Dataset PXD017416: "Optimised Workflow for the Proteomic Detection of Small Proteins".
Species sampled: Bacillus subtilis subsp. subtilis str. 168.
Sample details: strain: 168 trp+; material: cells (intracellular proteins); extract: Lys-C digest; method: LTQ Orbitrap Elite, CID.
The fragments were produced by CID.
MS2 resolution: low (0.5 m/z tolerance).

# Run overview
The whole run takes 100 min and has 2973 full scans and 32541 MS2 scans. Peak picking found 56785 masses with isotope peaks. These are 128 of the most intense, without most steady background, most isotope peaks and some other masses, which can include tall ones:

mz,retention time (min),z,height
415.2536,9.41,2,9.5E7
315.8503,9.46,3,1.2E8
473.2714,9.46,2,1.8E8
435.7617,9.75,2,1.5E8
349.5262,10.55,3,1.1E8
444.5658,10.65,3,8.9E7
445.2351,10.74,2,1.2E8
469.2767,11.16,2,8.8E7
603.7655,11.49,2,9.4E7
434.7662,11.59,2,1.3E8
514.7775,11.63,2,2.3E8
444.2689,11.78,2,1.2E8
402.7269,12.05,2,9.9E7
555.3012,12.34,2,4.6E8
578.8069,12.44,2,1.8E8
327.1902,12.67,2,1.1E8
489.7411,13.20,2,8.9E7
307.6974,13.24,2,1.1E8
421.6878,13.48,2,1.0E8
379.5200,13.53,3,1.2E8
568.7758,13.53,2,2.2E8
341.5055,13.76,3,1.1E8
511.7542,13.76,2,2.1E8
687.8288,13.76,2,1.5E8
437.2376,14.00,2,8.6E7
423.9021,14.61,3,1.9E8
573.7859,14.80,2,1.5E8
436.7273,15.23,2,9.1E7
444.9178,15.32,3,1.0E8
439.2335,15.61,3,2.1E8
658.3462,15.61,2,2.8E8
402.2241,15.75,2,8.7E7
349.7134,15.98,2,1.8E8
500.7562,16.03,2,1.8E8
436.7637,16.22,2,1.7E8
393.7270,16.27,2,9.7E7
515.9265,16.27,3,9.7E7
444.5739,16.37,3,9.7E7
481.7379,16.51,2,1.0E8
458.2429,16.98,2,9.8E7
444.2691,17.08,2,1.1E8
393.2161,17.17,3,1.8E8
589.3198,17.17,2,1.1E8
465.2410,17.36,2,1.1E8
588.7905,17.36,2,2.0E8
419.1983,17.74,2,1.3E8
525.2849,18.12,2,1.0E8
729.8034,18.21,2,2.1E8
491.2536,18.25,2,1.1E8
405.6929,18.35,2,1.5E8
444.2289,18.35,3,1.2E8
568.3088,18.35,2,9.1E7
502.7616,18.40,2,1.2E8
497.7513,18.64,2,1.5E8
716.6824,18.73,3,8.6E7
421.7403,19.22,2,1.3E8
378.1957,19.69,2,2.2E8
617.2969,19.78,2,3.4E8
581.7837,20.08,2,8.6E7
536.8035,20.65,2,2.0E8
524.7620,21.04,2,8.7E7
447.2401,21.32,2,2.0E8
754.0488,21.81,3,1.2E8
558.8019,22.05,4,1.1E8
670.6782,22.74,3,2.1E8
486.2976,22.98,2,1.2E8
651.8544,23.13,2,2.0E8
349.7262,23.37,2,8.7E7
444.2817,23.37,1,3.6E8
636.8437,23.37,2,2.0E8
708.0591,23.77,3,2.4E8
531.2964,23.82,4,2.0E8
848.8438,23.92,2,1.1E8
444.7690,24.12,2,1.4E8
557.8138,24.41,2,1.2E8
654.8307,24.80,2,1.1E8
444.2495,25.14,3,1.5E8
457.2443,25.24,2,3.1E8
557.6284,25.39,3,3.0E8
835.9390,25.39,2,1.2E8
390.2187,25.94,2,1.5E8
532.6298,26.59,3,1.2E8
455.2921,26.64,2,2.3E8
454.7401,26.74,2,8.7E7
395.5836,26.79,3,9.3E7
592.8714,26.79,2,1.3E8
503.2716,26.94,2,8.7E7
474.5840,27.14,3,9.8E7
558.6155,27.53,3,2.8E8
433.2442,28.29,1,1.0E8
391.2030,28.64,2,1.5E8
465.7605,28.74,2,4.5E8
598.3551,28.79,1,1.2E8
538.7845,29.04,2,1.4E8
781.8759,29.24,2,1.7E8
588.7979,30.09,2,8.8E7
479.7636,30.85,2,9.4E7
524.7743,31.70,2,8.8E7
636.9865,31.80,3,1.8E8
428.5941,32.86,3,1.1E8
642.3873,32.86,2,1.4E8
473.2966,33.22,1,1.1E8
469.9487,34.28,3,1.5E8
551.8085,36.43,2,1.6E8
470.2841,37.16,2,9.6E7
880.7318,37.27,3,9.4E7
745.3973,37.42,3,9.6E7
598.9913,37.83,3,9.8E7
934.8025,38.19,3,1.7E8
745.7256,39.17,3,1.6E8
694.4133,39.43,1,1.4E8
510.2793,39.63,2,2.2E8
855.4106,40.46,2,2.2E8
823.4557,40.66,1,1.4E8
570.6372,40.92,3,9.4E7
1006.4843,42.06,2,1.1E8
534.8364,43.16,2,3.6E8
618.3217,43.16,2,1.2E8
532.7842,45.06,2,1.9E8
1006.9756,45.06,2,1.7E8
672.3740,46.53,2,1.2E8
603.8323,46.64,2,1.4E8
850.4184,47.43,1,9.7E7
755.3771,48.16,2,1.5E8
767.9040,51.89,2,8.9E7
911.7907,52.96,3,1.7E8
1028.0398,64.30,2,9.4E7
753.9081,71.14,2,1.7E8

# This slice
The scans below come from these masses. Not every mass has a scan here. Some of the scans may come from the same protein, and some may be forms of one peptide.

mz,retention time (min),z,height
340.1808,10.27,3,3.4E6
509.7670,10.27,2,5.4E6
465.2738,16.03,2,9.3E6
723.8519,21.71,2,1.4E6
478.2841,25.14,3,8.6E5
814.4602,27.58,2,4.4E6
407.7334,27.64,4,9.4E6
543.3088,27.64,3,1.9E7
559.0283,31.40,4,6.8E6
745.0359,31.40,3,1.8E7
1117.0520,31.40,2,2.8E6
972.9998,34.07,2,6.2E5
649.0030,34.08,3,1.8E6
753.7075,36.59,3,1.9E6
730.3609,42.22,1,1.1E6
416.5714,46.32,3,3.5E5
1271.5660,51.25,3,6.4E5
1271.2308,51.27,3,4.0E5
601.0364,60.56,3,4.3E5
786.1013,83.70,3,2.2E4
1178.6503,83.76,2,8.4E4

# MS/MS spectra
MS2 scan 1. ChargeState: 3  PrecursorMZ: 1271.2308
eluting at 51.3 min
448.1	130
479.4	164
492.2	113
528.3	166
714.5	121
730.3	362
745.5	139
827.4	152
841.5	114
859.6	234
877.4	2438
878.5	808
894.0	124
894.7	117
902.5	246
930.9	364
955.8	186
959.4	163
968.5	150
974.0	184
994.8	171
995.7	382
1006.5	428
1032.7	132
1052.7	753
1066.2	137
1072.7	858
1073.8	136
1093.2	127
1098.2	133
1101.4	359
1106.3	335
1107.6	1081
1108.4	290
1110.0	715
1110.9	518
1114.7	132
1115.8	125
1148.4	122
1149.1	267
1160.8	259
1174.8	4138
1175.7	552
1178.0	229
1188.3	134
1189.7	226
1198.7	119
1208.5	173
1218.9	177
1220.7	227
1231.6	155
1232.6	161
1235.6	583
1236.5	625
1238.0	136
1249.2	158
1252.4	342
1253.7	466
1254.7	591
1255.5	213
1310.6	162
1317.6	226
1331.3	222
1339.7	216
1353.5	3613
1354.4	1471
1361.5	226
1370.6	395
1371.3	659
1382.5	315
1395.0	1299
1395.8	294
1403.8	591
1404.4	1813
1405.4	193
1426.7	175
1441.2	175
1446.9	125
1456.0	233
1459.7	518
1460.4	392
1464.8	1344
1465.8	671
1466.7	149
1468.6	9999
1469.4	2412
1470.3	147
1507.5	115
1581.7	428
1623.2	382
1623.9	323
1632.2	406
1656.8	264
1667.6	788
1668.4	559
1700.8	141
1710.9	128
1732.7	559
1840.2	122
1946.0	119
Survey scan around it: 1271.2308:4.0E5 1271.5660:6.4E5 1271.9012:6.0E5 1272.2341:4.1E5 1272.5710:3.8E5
Peak identities: 877.4 = y8, 1006.5 = y9, 1107.6 = y10, 1254.7 = y11, 1464.8 = y13, 1370.6 = y23^2+, 1456.0 = y25^2+, 902.5 = b8, 1072.7 = b10, 1235.6 = b11, 1052.7 = b18^2+, 1110.0 = b19^2+, 1174.8 = b20^2+, 1353.5 = b23^2+, 1403.8 = b24^2+, 1468.6 = b25^2+, 1632.2 = b28^2+, 1667.6 = b29^2+, 1395.0 = b24-H2O^2+, 878.5 = y8 M+1, 1073.8 = b10 M+1, 1108.4 = y10 M+1, 1255.5 = y11 M+1, 1465.8 = y13 M+1
Candidates:
#1 SETDARELGIYPRELEEDDEPLFTEPETAESDE (99%)
Source protein: Transcription termination/antitermination protein NusA (nusA, P32727)

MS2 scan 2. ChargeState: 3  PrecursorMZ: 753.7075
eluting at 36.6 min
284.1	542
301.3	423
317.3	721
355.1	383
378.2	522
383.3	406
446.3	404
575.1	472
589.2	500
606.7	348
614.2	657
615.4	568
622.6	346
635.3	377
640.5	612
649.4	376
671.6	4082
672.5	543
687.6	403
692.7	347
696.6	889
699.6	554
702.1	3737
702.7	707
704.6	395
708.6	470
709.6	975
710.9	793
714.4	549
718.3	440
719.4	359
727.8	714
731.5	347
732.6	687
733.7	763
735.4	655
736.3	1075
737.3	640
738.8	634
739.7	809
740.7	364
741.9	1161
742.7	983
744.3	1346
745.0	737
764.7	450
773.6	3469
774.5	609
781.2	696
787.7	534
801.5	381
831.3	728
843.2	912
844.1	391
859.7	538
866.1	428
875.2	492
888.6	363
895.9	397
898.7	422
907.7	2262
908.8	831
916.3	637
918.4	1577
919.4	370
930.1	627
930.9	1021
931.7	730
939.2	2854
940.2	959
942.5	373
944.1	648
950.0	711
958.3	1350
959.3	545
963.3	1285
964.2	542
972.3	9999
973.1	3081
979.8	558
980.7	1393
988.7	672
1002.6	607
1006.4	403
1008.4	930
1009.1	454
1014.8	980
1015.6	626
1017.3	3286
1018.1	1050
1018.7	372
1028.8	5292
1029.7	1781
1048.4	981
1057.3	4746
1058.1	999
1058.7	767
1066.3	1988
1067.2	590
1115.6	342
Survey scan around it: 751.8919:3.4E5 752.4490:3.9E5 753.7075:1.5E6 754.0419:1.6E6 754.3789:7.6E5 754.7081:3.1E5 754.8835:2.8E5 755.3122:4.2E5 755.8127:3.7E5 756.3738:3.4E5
Peak identities: 317.3 = y3, 446.3 = y4, 918.4 = y8, 773.6 = y13^2+, 939.2 = y16^2+, 1017.3 = y18^2+, 702.1 = y19^3+, 284.1 = b3, 383.3 = b4, 671.6 = b12^2+, 843.2 = b15^2+, 907.7 = b16^2+, 972.3 = b17^2+, 1028.8 = b18^2+, 1057.3 = b19^2+, 919.4 = y8 M+1
Candidates:
#1 [Delta:H(2)C(2)]-EAGVSEDTRVRDLTEEELGK (80%)
Source protein: Small ribosomal subunit protein uS13 (rpsM, P20282), if the peptide is right

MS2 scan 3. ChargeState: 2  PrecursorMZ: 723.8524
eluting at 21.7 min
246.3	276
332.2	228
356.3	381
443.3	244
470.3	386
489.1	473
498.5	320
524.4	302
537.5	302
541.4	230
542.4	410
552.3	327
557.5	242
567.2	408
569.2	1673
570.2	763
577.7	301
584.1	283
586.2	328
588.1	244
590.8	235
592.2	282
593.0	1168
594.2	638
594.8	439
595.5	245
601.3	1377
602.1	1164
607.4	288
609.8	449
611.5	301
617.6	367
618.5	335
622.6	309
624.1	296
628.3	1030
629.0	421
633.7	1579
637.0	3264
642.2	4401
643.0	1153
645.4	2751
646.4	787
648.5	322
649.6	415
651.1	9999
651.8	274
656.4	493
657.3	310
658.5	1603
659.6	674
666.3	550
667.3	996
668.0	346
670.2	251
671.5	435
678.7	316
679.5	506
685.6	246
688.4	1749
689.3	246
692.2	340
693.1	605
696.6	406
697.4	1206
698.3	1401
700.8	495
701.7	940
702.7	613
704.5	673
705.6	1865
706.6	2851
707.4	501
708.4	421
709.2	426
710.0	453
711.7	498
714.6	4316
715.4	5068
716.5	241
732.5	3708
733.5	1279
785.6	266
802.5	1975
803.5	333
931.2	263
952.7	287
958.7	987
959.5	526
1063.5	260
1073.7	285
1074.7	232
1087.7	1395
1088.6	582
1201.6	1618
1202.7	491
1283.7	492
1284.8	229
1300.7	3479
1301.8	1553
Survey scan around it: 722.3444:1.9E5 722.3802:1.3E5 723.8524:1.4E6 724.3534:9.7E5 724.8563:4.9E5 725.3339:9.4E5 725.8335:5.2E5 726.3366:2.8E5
Peak identities: 246.3 = y2, 715.4 = y6, 802.5 = y7, 1063.5 = y9, 667.3 = y11^2+, 498.5 = b4, 645.4 = b5, 732.5 = b6, 958.7 = b8, 1087.7 = b9, 1201.6 = b10, 1300.7 = b11, 651.1 = b11^2+, 697.4 = y6-H2O, 698.3 = y6-NH3, 658.5 = y11-H2O^2+, 628.3 = b5-NH3, 1283.7 = b11-NH3, 356.3 = a3, 470.3 = a4, 704.5 = a6, 714.6 = precursor-H2O^2+, 646.4 = b5 M+1, 716.5 = y6 M+1, 733.5 = b6 M+1, 803.5 = y7 M+1, 959.5 = b8 M+1, 1088.6 = b9 M+1, 1284.8 = b11-NH3 M+1, 1301.8 = b11 M+1
Candidates:
#1 LNRNFSPEENVQ (99%)
Source protein: dTTP/UTP pyrophosphatase (maf, Q02169)

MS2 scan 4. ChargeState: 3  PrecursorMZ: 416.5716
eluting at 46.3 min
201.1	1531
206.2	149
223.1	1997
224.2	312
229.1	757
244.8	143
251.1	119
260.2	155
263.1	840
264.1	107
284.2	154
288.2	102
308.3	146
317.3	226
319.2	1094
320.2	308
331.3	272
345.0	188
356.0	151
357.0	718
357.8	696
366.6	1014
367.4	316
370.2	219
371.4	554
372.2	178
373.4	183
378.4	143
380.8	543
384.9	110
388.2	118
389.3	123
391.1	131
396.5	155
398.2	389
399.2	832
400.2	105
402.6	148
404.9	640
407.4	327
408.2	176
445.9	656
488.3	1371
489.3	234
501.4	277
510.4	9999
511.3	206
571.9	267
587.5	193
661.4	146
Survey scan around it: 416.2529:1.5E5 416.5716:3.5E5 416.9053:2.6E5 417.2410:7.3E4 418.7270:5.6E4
Peak identities: 488.3 = y4, 445.9 = y7^2+, 510.4 = y8^2+, 229.1 = b2, 331.3 = b5^2+, 380.8 = b6^2+, 201.1 = a2, 489.3 = y4 M+1
Candidates:
#1 DLERFVDIIK (99%)
Source protein: Adenylosuccinate lyase (purB, P12047)

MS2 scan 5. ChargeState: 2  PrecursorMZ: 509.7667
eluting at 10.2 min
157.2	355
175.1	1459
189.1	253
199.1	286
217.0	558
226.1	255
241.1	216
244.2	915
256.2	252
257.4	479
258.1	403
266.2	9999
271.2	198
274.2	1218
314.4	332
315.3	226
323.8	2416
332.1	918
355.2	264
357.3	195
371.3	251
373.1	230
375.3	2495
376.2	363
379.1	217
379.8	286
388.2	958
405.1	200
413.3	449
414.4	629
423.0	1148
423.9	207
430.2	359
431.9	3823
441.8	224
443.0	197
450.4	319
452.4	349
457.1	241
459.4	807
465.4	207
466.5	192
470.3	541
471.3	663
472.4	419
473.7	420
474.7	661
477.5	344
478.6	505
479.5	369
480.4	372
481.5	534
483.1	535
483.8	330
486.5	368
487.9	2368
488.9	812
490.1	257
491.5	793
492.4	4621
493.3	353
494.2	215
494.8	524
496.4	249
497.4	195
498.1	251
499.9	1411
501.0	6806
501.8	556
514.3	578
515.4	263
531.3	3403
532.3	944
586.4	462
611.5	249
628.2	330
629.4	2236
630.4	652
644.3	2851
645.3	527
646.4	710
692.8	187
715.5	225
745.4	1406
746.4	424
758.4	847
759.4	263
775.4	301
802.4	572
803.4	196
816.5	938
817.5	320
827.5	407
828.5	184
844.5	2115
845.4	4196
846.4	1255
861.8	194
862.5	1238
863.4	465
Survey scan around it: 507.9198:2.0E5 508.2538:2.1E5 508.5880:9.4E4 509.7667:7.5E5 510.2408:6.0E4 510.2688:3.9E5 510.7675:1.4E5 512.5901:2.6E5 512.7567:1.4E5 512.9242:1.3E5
Peak identities: 175.1 = y1, 274.2 = y2, 430.2 = y3, 531.3 = y4, 266.2 = y4^2+, 646.4 = y5, 323.8 = y5^2+, 775.4 = y6, 388.2 = y6^2+, 862.5 = y7, 431.9 = y7^2+, 244.2 = b3, 745.4 = b7, 844.5 = b8, 256.2 = y2-H2O, 413.3 = y3-NH3, 514.3 = y4-NH3, 629.4 = y5-NH3, 758.4 = y6-NH3, 845.4 = y7-NH3, 226.1 = b3-H2O, 355.2 = b4-H2O, 470.3 = b5-H2O, 827.5 = b8-NH3, 816.5 = a8, 423.0 = b8^2+ or y7-H2O^2+, 501.0 = precursor-H2O^2+, 515.4 = y4-NH3 M+1, 532.3 = y4 M+1, 630.4 = y5-NH3 M+1, 746.4 = b7 M+1, 759.4 = y6-NH3 M+1, 828.5 = b8-NH3 M+1, 846.4 = y7-NH3 M+1, 863.4 = y7 M+1
Candidates:
#1 GVSEDTRVR (99%)
Source protein: Small ribosomal subunit protein uS13 (rpsM, P20282)

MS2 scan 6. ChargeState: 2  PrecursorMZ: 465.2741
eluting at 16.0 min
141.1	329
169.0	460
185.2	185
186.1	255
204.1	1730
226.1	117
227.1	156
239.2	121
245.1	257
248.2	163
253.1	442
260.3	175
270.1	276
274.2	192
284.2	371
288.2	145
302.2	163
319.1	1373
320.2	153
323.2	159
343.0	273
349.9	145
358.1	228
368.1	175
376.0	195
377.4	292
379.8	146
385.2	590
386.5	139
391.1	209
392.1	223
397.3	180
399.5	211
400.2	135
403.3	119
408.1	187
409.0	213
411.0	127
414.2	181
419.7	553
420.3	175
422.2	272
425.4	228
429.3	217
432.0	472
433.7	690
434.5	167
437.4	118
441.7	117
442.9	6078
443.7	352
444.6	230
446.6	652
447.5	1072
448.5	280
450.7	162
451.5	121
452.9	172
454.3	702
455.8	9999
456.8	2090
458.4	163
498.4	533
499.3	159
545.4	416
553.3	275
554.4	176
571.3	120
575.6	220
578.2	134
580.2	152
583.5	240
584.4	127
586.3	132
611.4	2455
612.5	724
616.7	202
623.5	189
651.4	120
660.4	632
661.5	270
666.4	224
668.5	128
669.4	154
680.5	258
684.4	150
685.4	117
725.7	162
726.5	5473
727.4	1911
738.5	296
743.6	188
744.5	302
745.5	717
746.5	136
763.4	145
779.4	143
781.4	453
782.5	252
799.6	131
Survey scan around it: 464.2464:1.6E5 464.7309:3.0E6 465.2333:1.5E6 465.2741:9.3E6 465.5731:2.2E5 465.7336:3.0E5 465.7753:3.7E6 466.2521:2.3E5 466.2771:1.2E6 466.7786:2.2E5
Peak identities: 204.1 = y1, 319.1 = y2, 545.4 = y4, 660.4 = y5, 270.1 = b2, 385.2 = b3, 498.4 = b4, 611.4 = b5, 726.5 = b6, 186.1 = y1-H2O, 253.1 = b2-NH3, 455.8 = precursor-H2O^2+, 499.3 = b4 M+1, 612.5 = b5 M+1, 661.5 = y5 M+1, 727.4 = b6 M+1
Candidates:
#1 IRDIIDK[Carbamidomethyl] (75%)
Source protein: Small ribosomal subunit protein uS13 (rpsM, P20282) (or a close relative), if the peptide is right

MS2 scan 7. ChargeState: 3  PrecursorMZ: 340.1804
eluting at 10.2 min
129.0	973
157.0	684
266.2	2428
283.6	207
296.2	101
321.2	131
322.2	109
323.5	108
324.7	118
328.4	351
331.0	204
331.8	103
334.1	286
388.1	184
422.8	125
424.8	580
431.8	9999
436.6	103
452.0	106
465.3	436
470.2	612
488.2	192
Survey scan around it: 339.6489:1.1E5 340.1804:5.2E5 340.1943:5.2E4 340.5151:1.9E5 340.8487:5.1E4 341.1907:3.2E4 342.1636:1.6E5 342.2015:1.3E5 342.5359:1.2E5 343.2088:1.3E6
Peak identities: 266.2 = y4^2+, 431.8 = y7^2+, 470.2 = b5-H2O, 129.0 = a2
Candidates:
#1 GVSEDTRVR (99%)
Source protein: Small ribosomal subunit protein uS13 (rpsM, P20282)

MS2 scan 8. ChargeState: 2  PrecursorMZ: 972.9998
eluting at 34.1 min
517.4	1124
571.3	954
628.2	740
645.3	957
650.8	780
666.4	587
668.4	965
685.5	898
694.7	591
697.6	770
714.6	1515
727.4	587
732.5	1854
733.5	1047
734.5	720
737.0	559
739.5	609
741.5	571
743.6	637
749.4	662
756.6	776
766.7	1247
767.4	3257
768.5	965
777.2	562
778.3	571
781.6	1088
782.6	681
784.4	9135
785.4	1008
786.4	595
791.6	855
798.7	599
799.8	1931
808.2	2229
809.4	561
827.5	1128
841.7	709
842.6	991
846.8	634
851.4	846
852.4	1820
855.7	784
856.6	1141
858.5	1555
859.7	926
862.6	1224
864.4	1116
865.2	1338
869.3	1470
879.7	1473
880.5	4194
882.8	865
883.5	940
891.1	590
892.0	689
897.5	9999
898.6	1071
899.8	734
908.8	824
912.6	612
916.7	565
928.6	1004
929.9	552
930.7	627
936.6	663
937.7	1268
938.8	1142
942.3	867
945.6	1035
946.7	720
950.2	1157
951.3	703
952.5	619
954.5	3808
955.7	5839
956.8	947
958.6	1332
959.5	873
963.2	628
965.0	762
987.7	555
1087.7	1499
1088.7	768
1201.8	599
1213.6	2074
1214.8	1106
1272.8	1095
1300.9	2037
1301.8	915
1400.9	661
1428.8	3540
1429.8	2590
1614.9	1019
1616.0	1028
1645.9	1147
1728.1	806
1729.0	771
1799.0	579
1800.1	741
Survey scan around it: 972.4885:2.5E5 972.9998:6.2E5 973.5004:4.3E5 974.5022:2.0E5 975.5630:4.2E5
Against scan 3, this peptide measures about 498.29 Da heavier. Shared peaks include scan 3's b6, b8, b9 and b10. Moved by the same mass, divided by the ion's charge: scan 3's b11 to 1799.0 (b15 here), y6 to 1213.6 (y10 here), y11^2+ to 916.7 (y15^2+ here).
Peak identities: 517.4 = y4, 858.5 = y7, 987.7 = y8, 1213.6 = y10, 781.6 = y13^2+, 916.7 = y15^2+, 732.5 = b6, 958.6 = b8, 1087.7 = b9, 1201.8 = b10, 1428.8 = b12, 1614.9 = b13, 1728.1 = b14, 1799.0 = b15, 727.4 = y6-NH3, 841.7 = y7-NH3, 714.6 = b6-H2O, 645.3 = y5 or b5, 1300.9 = y11 or b11, 733.5 = b6 M+1, 959.5 = b8 M+1, 1088.7 = b9 M+1, 1214.8 = y10 M+1, 1429.8 = b12 M+1, 1616.0 = b13 M+1, 1729.0 = b14 M+1, 1800.1 = b15 M+1
Candidates:
#1 LNRNFSPEENVQWLAK (99%)
Source protein: dTTP/UTP pyrophosphatase (maf, Q02169)

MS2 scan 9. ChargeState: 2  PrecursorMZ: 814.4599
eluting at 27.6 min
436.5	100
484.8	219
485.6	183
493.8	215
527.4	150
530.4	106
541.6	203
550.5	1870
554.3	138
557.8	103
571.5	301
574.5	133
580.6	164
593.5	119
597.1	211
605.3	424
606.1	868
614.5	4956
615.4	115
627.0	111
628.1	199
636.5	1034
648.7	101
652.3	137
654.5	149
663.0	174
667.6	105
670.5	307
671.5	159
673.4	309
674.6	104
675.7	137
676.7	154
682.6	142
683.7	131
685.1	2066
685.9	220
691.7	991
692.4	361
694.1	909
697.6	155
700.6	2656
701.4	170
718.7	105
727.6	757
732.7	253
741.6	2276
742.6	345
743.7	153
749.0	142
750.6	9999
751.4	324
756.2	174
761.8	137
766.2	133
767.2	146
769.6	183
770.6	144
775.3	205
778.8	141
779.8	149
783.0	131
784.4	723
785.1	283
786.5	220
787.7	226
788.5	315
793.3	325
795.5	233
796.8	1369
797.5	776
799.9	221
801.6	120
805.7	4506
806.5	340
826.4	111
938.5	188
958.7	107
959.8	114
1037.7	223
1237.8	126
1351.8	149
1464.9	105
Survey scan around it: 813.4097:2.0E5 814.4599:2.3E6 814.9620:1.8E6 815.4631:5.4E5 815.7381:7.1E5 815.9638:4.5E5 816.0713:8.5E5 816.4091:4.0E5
Peak identities: 673.4 = y6, 614.5 = y10^2+, 700.6 = y12^2+, 670.5 = b6, 685.1 = b12^2+, 741.6 = b13^2+, 784.4 = y7-H2O, 691.7 = y12-H2O^2+, 1037.7 = b9-NH3, 805.7 = precursor-H2O^2+, 671.5 = b6 M+1, 674.6 = y6 M+1
Candidates:
#1 VEGDLRREVSLNIK (99%)
Source protein: Small ribosomal subunit protein uS13 (rpsM, P20282)

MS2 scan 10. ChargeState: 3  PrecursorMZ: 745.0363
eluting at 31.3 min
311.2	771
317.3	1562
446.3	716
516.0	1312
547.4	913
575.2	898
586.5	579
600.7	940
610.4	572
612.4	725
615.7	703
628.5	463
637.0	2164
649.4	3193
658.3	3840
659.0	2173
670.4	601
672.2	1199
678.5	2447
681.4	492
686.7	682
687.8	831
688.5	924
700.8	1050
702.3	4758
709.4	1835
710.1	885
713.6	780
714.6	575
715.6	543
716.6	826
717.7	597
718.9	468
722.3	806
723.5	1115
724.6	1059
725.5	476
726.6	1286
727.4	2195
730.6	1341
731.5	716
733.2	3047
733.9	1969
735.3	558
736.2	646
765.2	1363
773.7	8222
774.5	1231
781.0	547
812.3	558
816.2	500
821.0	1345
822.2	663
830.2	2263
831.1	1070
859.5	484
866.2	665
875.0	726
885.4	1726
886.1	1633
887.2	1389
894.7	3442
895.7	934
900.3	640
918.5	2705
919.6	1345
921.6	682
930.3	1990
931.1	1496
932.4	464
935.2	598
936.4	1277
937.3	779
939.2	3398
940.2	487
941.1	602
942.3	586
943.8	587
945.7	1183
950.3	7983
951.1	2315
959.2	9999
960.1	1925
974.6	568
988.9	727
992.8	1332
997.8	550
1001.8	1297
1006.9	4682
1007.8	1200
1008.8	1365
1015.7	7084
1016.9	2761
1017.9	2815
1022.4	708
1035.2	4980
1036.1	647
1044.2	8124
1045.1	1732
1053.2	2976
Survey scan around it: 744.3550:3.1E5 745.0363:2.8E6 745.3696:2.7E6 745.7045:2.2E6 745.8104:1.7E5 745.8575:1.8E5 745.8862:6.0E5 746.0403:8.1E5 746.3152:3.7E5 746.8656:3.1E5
Peak identities: 317.3 = y3, 446.3 = y4, 575.2 = y5, 918.5 = y8, 773.7 = y13^2+, 939.2 = y16^2+, 678.5 = y18^3+, 702.3 = y19^3+, 658.3 = b12^2+, 830.2 = b15^2+, 894.7 = b16^2+, 959.2 = b17^2+, 1015.7 = b18^2+, 1044.2 = b19^2+, 649.4 = b12-H2O^2+, 1035.2 = b19-H2O^2+, 919.6 = y8 M+1
Candidates:
#1 EAGVSEDTRVRDLTEEELGK (99%)
Source protein: Small ribosomal subunit protein uS13 (rpsM, P20282)

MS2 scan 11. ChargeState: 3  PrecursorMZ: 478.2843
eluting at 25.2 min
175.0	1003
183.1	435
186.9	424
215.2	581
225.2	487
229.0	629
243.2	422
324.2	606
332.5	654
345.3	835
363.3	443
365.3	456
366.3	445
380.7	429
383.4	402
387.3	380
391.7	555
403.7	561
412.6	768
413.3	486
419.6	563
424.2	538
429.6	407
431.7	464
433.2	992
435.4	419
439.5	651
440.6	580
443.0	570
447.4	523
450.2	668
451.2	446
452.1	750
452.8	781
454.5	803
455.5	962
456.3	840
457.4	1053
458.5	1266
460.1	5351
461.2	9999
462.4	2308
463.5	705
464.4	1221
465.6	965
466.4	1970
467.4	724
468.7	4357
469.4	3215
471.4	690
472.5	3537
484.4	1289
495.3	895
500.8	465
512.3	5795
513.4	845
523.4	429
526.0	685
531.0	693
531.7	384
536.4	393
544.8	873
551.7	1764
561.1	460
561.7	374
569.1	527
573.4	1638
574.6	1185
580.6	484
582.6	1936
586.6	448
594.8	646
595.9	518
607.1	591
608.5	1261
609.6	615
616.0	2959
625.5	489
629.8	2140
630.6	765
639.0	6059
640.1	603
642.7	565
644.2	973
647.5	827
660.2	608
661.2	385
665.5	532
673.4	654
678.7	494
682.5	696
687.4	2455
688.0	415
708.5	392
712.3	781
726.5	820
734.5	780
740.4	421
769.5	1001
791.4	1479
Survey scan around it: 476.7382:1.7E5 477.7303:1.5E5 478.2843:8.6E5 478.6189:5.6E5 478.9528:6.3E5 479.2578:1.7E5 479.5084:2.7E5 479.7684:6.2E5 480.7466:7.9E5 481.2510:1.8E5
Peak identities: 175.0 = y1, 345.3 = y3, 461.2 = y8^2+, 582.6 = y10^2+, 639.0 = y11^2+, 383.4 = b3, 512.3 = b4, 625.5 = b5, 682.5 = b6, 769.5 = b7, 544.8 = b9^2+, 647.5 = y5-NH3, 495.3 = b4-NH3, 608.5 = b5-NH3, 484.4 = y4-NH3 or a4, 573.4 = b10^2+ or y10-H2O^2+, 629.8 = b11^2+ or y11-H2O^2+, 472.5 = precursor-H2O^3+, 513.4 = b4 M+1, 609.6 = b5-NH3 M+1
Candidates:
#1 RLIEIGSYRGIR (99%)
Source protein: Small ribosomal subunit protein uS13 (rpsM, P20282)

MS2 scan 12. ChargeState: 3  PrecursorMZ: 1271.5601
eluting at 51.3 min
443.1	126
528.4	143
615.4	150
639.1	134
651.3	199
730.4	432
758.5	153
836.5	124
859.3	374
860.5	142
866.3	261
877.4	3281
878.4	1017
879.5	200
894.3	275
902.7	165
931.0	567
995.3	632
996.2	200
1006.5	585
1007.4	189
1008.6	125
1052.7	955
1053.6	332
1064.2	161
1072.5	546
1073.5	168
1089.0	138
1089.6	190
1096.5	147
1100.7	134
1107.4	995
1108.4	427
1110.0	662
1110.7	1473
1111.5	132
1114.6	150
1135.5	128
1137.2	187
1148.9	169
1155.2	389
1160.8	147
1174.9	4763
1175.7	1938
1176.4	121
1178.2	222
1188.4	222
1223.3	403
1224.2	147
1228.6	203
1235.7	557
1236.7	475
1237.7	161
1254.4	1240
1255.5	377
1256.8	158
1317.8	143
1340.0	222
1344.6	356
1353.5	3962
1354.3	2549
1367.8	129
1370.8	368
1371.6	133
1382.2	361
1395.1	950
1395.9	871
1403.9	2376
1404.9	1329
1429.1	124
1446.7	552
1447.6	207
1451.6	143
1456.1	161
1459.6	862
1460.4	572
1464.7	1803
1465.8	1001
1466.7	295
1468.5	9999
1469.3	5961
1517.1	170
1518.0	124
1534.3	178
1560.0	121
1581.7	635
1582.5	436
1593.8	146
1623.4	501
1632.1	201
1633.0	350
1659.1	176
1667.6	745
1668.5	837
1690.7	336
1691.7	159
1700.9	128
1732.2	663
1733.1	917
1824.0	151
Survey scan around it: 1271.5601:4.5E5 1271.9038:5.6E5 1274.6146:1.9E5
Peak identities: 877.4 = y8, 1006.5 = y9, 1107.4 = y10, 1254.4 = y11, 1464.7 = y13, 1072.5 = b10, 1235.7 = b11, 931.0 = b16^2+, 1110.7 = b19^2+, 1174.9 = b20^2+, 1353.5 = b23^2+, 1403.9 = b24^2+, 1468.5 = b25^2+, 1581.7 = b27^2+, 859.3 = y8-H2O, 1446.7 = y13-H2O, 1395.1 = b24-H2O^2+, 1459.6 = b25-H2O^2+, 1623.4 = b28-H2O^2+, 860.5 = y8-H2O M+1, 878.4 = y8 M+1, 1007.4 = y9 M+1, 1073.5 = b10 M+1, 1108.4 = y10 M+1, 1236.7 = b11 M+1, 1255.5 = y11 M+1, 1447.6 = y13-H2O M+1, 1465.8 = y13 M+1
Candidates:
#1 SETDARELGIYPR[Deamidated]ELEEDDEPLFTEPETAESDE (40%)
Source protein: Transcription termination/antitermination protein NusA (nusA, P32727), if the peptide is right

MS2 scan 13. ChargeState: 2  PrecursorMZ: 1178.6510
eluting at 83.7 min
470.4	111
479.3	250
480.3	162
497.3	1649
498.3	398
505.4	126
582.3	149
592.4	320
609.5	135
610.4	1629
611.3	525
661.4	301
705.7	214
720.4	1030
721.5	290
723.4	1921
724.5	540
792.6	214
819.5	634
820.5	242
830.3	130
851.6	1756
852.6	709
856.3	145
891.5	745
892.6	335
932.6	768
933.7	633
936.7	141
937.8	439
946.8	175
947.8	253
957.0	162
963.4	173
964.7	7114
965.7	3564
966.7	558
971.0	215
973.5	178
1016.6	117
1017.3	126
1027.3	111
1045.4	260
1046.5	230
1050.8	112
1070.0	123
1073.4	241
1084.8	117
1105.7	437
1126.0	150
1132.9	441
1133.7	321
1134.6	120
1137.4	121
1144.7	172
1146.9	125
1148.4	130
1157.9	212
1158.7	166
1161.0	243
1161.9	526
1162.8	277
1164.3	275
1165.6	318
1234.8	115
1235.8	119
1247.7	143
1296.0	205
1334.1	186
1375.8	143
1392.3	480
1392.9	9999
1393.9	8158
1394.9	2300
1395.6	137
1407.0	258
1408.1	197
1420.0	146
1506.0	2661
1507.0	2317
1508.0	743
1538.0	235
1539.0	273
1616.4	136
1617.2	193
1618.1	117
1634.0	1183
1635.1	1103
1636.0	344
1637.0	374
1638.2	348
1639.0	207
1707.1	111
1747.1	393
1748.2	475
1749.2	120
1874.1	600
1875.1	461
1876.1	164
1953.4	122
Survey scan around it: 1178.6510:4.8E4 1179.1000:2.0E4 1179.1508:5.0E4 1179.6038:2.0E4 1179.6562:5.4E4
Peak identities: 720.4 = y6, 819.5 = y7, 932.6 = y8, 1392.9 = y12, 1506.0 = y13, 1634.0 = y14, 1747.1 = y15, 497.3 = b4, 610.4 = b5, 723.4 = b6, 851.6 = b7, 964.7 = b8, 1538.0 = b13, 1637.0 = b14, 479.3 = b4-H2O, 592.4 = b5-H2O, 1407.0 = b12-H2O, 498.3 = b4 M+1, 611.3 = b5 M+1, 721.5 = y6 M+1, 724.5 = b6 M+1, 820.5 = y7 M+1, 852.6 = b7 M+1, 965.7 = b8 M+1, 1393.9 = y12 M+1, 1408.1 = b12-H2O M+1, 1507.0 = y13 M+1, 1539.0 = b13 M+1, 1635.1 = y14 M+1, 1638.2 = b14 M+1, 1748.2 = y15 M+1
Candidates:
#1 [Delta:H(2)C(2)]-ELLDLLQLPYSIIVSEVEEK (90%)
Source protein: dTTP/UTP pyrophosphatase (maf, Q02169)

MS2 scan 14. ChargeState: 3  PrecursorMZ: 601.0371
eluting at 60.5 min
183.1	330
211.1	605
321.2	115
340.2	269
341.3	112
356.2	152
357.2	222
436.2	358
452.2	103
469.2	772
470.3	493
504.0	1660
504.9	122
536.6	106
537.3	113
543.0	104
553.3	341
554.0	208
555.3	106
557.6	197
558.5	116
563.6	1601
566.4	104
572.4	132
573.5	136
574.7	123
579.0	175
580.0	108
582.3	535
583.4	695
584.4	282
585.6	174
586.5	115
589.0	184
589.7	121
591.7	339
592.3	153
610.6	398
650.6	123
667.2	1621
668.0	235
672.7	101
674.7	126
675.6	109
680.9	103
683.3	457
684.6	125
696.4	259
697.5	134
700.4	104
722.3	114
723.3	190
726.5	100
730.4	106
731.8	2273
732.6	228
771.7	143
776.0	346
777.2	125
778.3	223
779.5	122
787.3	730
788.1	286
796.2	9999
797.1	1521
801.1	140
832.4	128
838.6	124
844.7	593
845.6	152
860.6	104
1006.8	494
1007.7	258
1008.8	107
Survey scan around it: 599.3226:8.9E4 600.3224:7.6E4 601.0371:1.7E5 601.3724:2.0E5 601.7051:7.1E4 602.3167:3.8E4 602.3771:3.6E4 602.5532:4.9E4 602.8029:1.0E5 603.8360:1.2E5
Peak identities: 357.2 = y3, 683.3 = y6, 1006.8 = y9, 504.0 = y9^2+, 553.3 = y10^2+, 610.6 = y11^2+, 667.2 = y12^2+, 731.8 = y13^2+, 796.2 = y14^2+, 211.1 = b2, 469.2 = b4, 582.3 = b5, 696.4 = b6, 183.1 = a2, 697.5 = b6 M+1, 1007.7 = y9 M+1
Candidates:
#1 [Delta:H(2)C(2)]-LAEELNVPLLGRIPLK (85%)
Source protein: Iron-sulfur cluster carrier protein (salA, P50863)

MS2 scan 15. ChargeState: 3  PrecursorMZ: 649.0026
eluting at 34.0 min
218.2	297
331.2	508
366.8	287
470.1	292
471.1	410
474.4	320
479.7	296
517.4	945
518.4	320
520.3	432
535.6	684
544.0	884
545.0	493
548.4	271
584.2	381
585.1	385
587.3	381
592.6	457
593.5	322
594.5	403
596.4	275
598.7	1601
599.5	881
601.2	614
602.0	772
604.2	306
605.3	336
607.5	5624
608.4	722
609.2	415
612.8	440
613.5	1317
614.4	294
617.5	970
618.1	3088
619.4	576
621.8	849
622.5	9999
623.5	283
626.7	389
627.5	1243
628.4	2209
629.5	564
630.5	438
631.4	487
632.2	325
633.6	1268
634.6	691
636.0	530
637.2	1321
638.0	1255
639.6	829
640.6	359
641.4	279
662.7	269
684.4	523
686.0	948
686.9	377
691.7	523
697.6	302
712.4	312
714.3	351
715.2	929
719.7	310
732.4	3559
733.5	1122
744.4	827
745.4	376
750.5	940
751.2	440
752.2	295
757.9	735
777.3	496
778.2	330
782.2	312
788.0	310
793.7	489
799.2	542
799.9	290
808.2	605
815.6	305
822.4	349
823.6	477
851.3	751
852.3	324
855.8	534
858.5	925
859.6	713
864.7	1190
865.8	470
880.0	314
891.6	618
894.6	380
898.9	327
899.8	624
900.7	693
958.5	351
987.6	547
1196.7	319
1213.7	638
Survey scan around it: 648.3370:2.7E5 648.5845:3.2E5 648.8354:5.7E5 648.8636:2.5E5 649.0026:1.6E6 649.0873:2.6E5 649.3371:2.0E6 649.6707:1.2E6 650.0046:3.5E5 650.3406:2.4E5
The same neutral mass as scan 8, at another charge and at about the same time. Shared peaks include scan 8's b6, b8, y4, y7, y8 and y10.
Peak identities: 218.2 = y2, 331.2 = y3, 517.4 = y4, 744.4 = y6, 858.5 = y7, 987.6 = y8, 1213.7 = y10, 607.5 = y10^2+, 732.4 = b6, 958.5 = b8, 864.7 = b14^2+, 617.5 = a5, 598.7 = y10-H2O^2+ or y10-NH3^2+, 627.5 = y5-H2O or b5-H2O, 628.4 = y5-NH3 or b5-NH3, 518.4 = y4 M+1, 733.5 = b6 M+1, 745.4 = y6 M+1
Candidates:
#1 LNRNFSPEENVQWLAK (99%)
Source protein: dTTP/UTP pyrophosphatase (maf, Q02169)

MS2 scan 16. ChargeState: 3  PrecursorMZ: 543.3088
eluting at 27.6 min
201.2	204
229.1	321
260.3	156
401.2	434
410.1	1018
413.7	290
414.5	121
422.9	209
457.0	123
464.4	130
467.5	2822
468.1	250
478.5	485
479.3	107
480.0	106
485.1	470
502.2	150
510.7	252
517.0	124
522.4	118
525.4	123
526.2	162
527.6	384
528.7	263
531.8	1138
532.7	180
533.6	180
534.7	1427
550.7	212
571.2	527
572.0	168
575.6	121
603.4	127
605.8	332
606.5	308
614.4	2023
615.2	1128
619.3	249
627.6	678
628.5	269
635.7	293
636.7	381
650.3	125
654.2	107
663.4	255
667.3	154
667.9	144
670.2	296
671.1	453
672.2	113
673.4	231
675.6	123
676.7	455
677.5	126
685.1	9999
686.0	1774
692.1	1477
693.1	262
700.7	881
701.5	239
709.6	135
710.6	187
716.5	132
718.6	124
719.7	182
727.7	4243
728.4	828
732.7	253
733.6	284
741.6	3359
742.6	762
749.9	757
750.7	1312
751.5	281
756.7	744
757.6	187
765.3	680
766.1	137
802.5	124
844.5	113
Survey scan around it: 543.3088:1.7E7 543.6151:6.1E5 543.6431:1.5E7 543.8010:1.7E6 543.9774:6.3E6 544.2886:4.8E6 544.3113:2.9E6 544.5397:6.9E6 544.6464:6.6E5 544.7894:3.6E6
The same neutral mass as scan 9, in a different charge state and at about the same time. The peaks in common include scan 9's b6, b12^2+, b13^2+, y6, y10^2+ and y12^2+.
Peak identities: 673.4 = y6, 614.4 = y10^2+, 410.1 = y10^3+, 700.7 = y12^2+, 467.5 = y12^3+, 229.1 = b2, 401.2 = b4, 670.2 = b6, 413.7 = b7^2+, 685.1 = b12^2+, 741.6 = b13^2+
Candidates:
#1 VEGDLRREVSLNIK (99%)
Source protein: Small ribosomal subunit protein uS13 (rpsM, P20282)

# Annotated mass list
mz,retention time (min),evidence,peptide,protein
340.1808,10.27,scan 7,GVSEDTRVR,rpsM
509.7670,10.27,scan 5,GVSEDTRVR,rpsM
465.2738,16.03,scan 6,IRDIIDK[Carbamidomethyl] (uncertain),"rpsM (or a close relative), if the peptide is right"
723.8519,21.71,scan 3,LNRNFSPEENVQ,maf
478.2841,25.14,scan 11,RLIEIGSYRGIR,rpsM
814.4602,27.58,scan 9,VEGDLRREVSLNIK,rpsM
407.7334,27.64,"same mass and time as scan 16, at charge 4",VEGDLRREVSLNIK,rpsM
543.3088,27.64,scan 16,VEGDLRREVSLNIK,rpsM
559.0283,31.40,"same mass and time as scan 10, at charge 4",EAGVSEDTRVRDLTEEELGK,rpsM
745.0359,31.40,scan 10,EAGVSEDTRVRDLTEEELGK,rpsM
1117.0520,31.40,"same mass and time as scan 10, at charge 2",EAGVSEDTRVRDLTEEELGK,rpsM
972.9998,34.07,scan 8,LNRNFSPEENVQWLAK,maf
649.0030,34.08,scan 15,LNRNFSPEENVQWLAK,maf
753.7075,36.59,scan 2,[Delta:H(2)C(2)]-EAGVSEDTRVRDLTEEELGK (uncertain),"rpsM, if the peptide is right"
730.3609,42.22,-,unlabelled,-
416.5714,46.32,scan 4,DLERFVDIIK,purB
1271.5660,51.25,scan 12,SETDARELGIYPR[Deamidated]ELEEDDEPLFTEPETAESDE (only a guess),"nusA, if the peptide is right"
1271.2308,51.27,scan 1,SETDARELGIYPRELEEDDEPLFTEPETAESDE,nusA
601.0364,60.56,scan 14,[Delta:H(2)C(2)]-LAEELNVPLLGRIPLK,salA
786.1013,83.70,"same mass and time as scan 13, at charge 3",[Delta:H(2)C(2)]-ELLDLLQLPYSIIVSEVEEK,maf
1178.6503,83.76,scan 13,[Delta:H(2)C(2)]-ELLDLLQLPYSIIVSEVEEK,maf

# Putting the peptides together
- Scans 3, 8, 13 and 15: 3 peptides of dTTP/UTP pyrophosphatase (maf, Q02169). These scans cover residues 16-51 of its 189 residues.
- Scans 5, 7, 9, 10, 11 and 16: 4 peptides of Small ribosomal subunit protein uS13 (rpsM, P20282). These scans cover residues 36-55 and 65-90 of its 121 residues. Scans 2 and 6 may belong here too.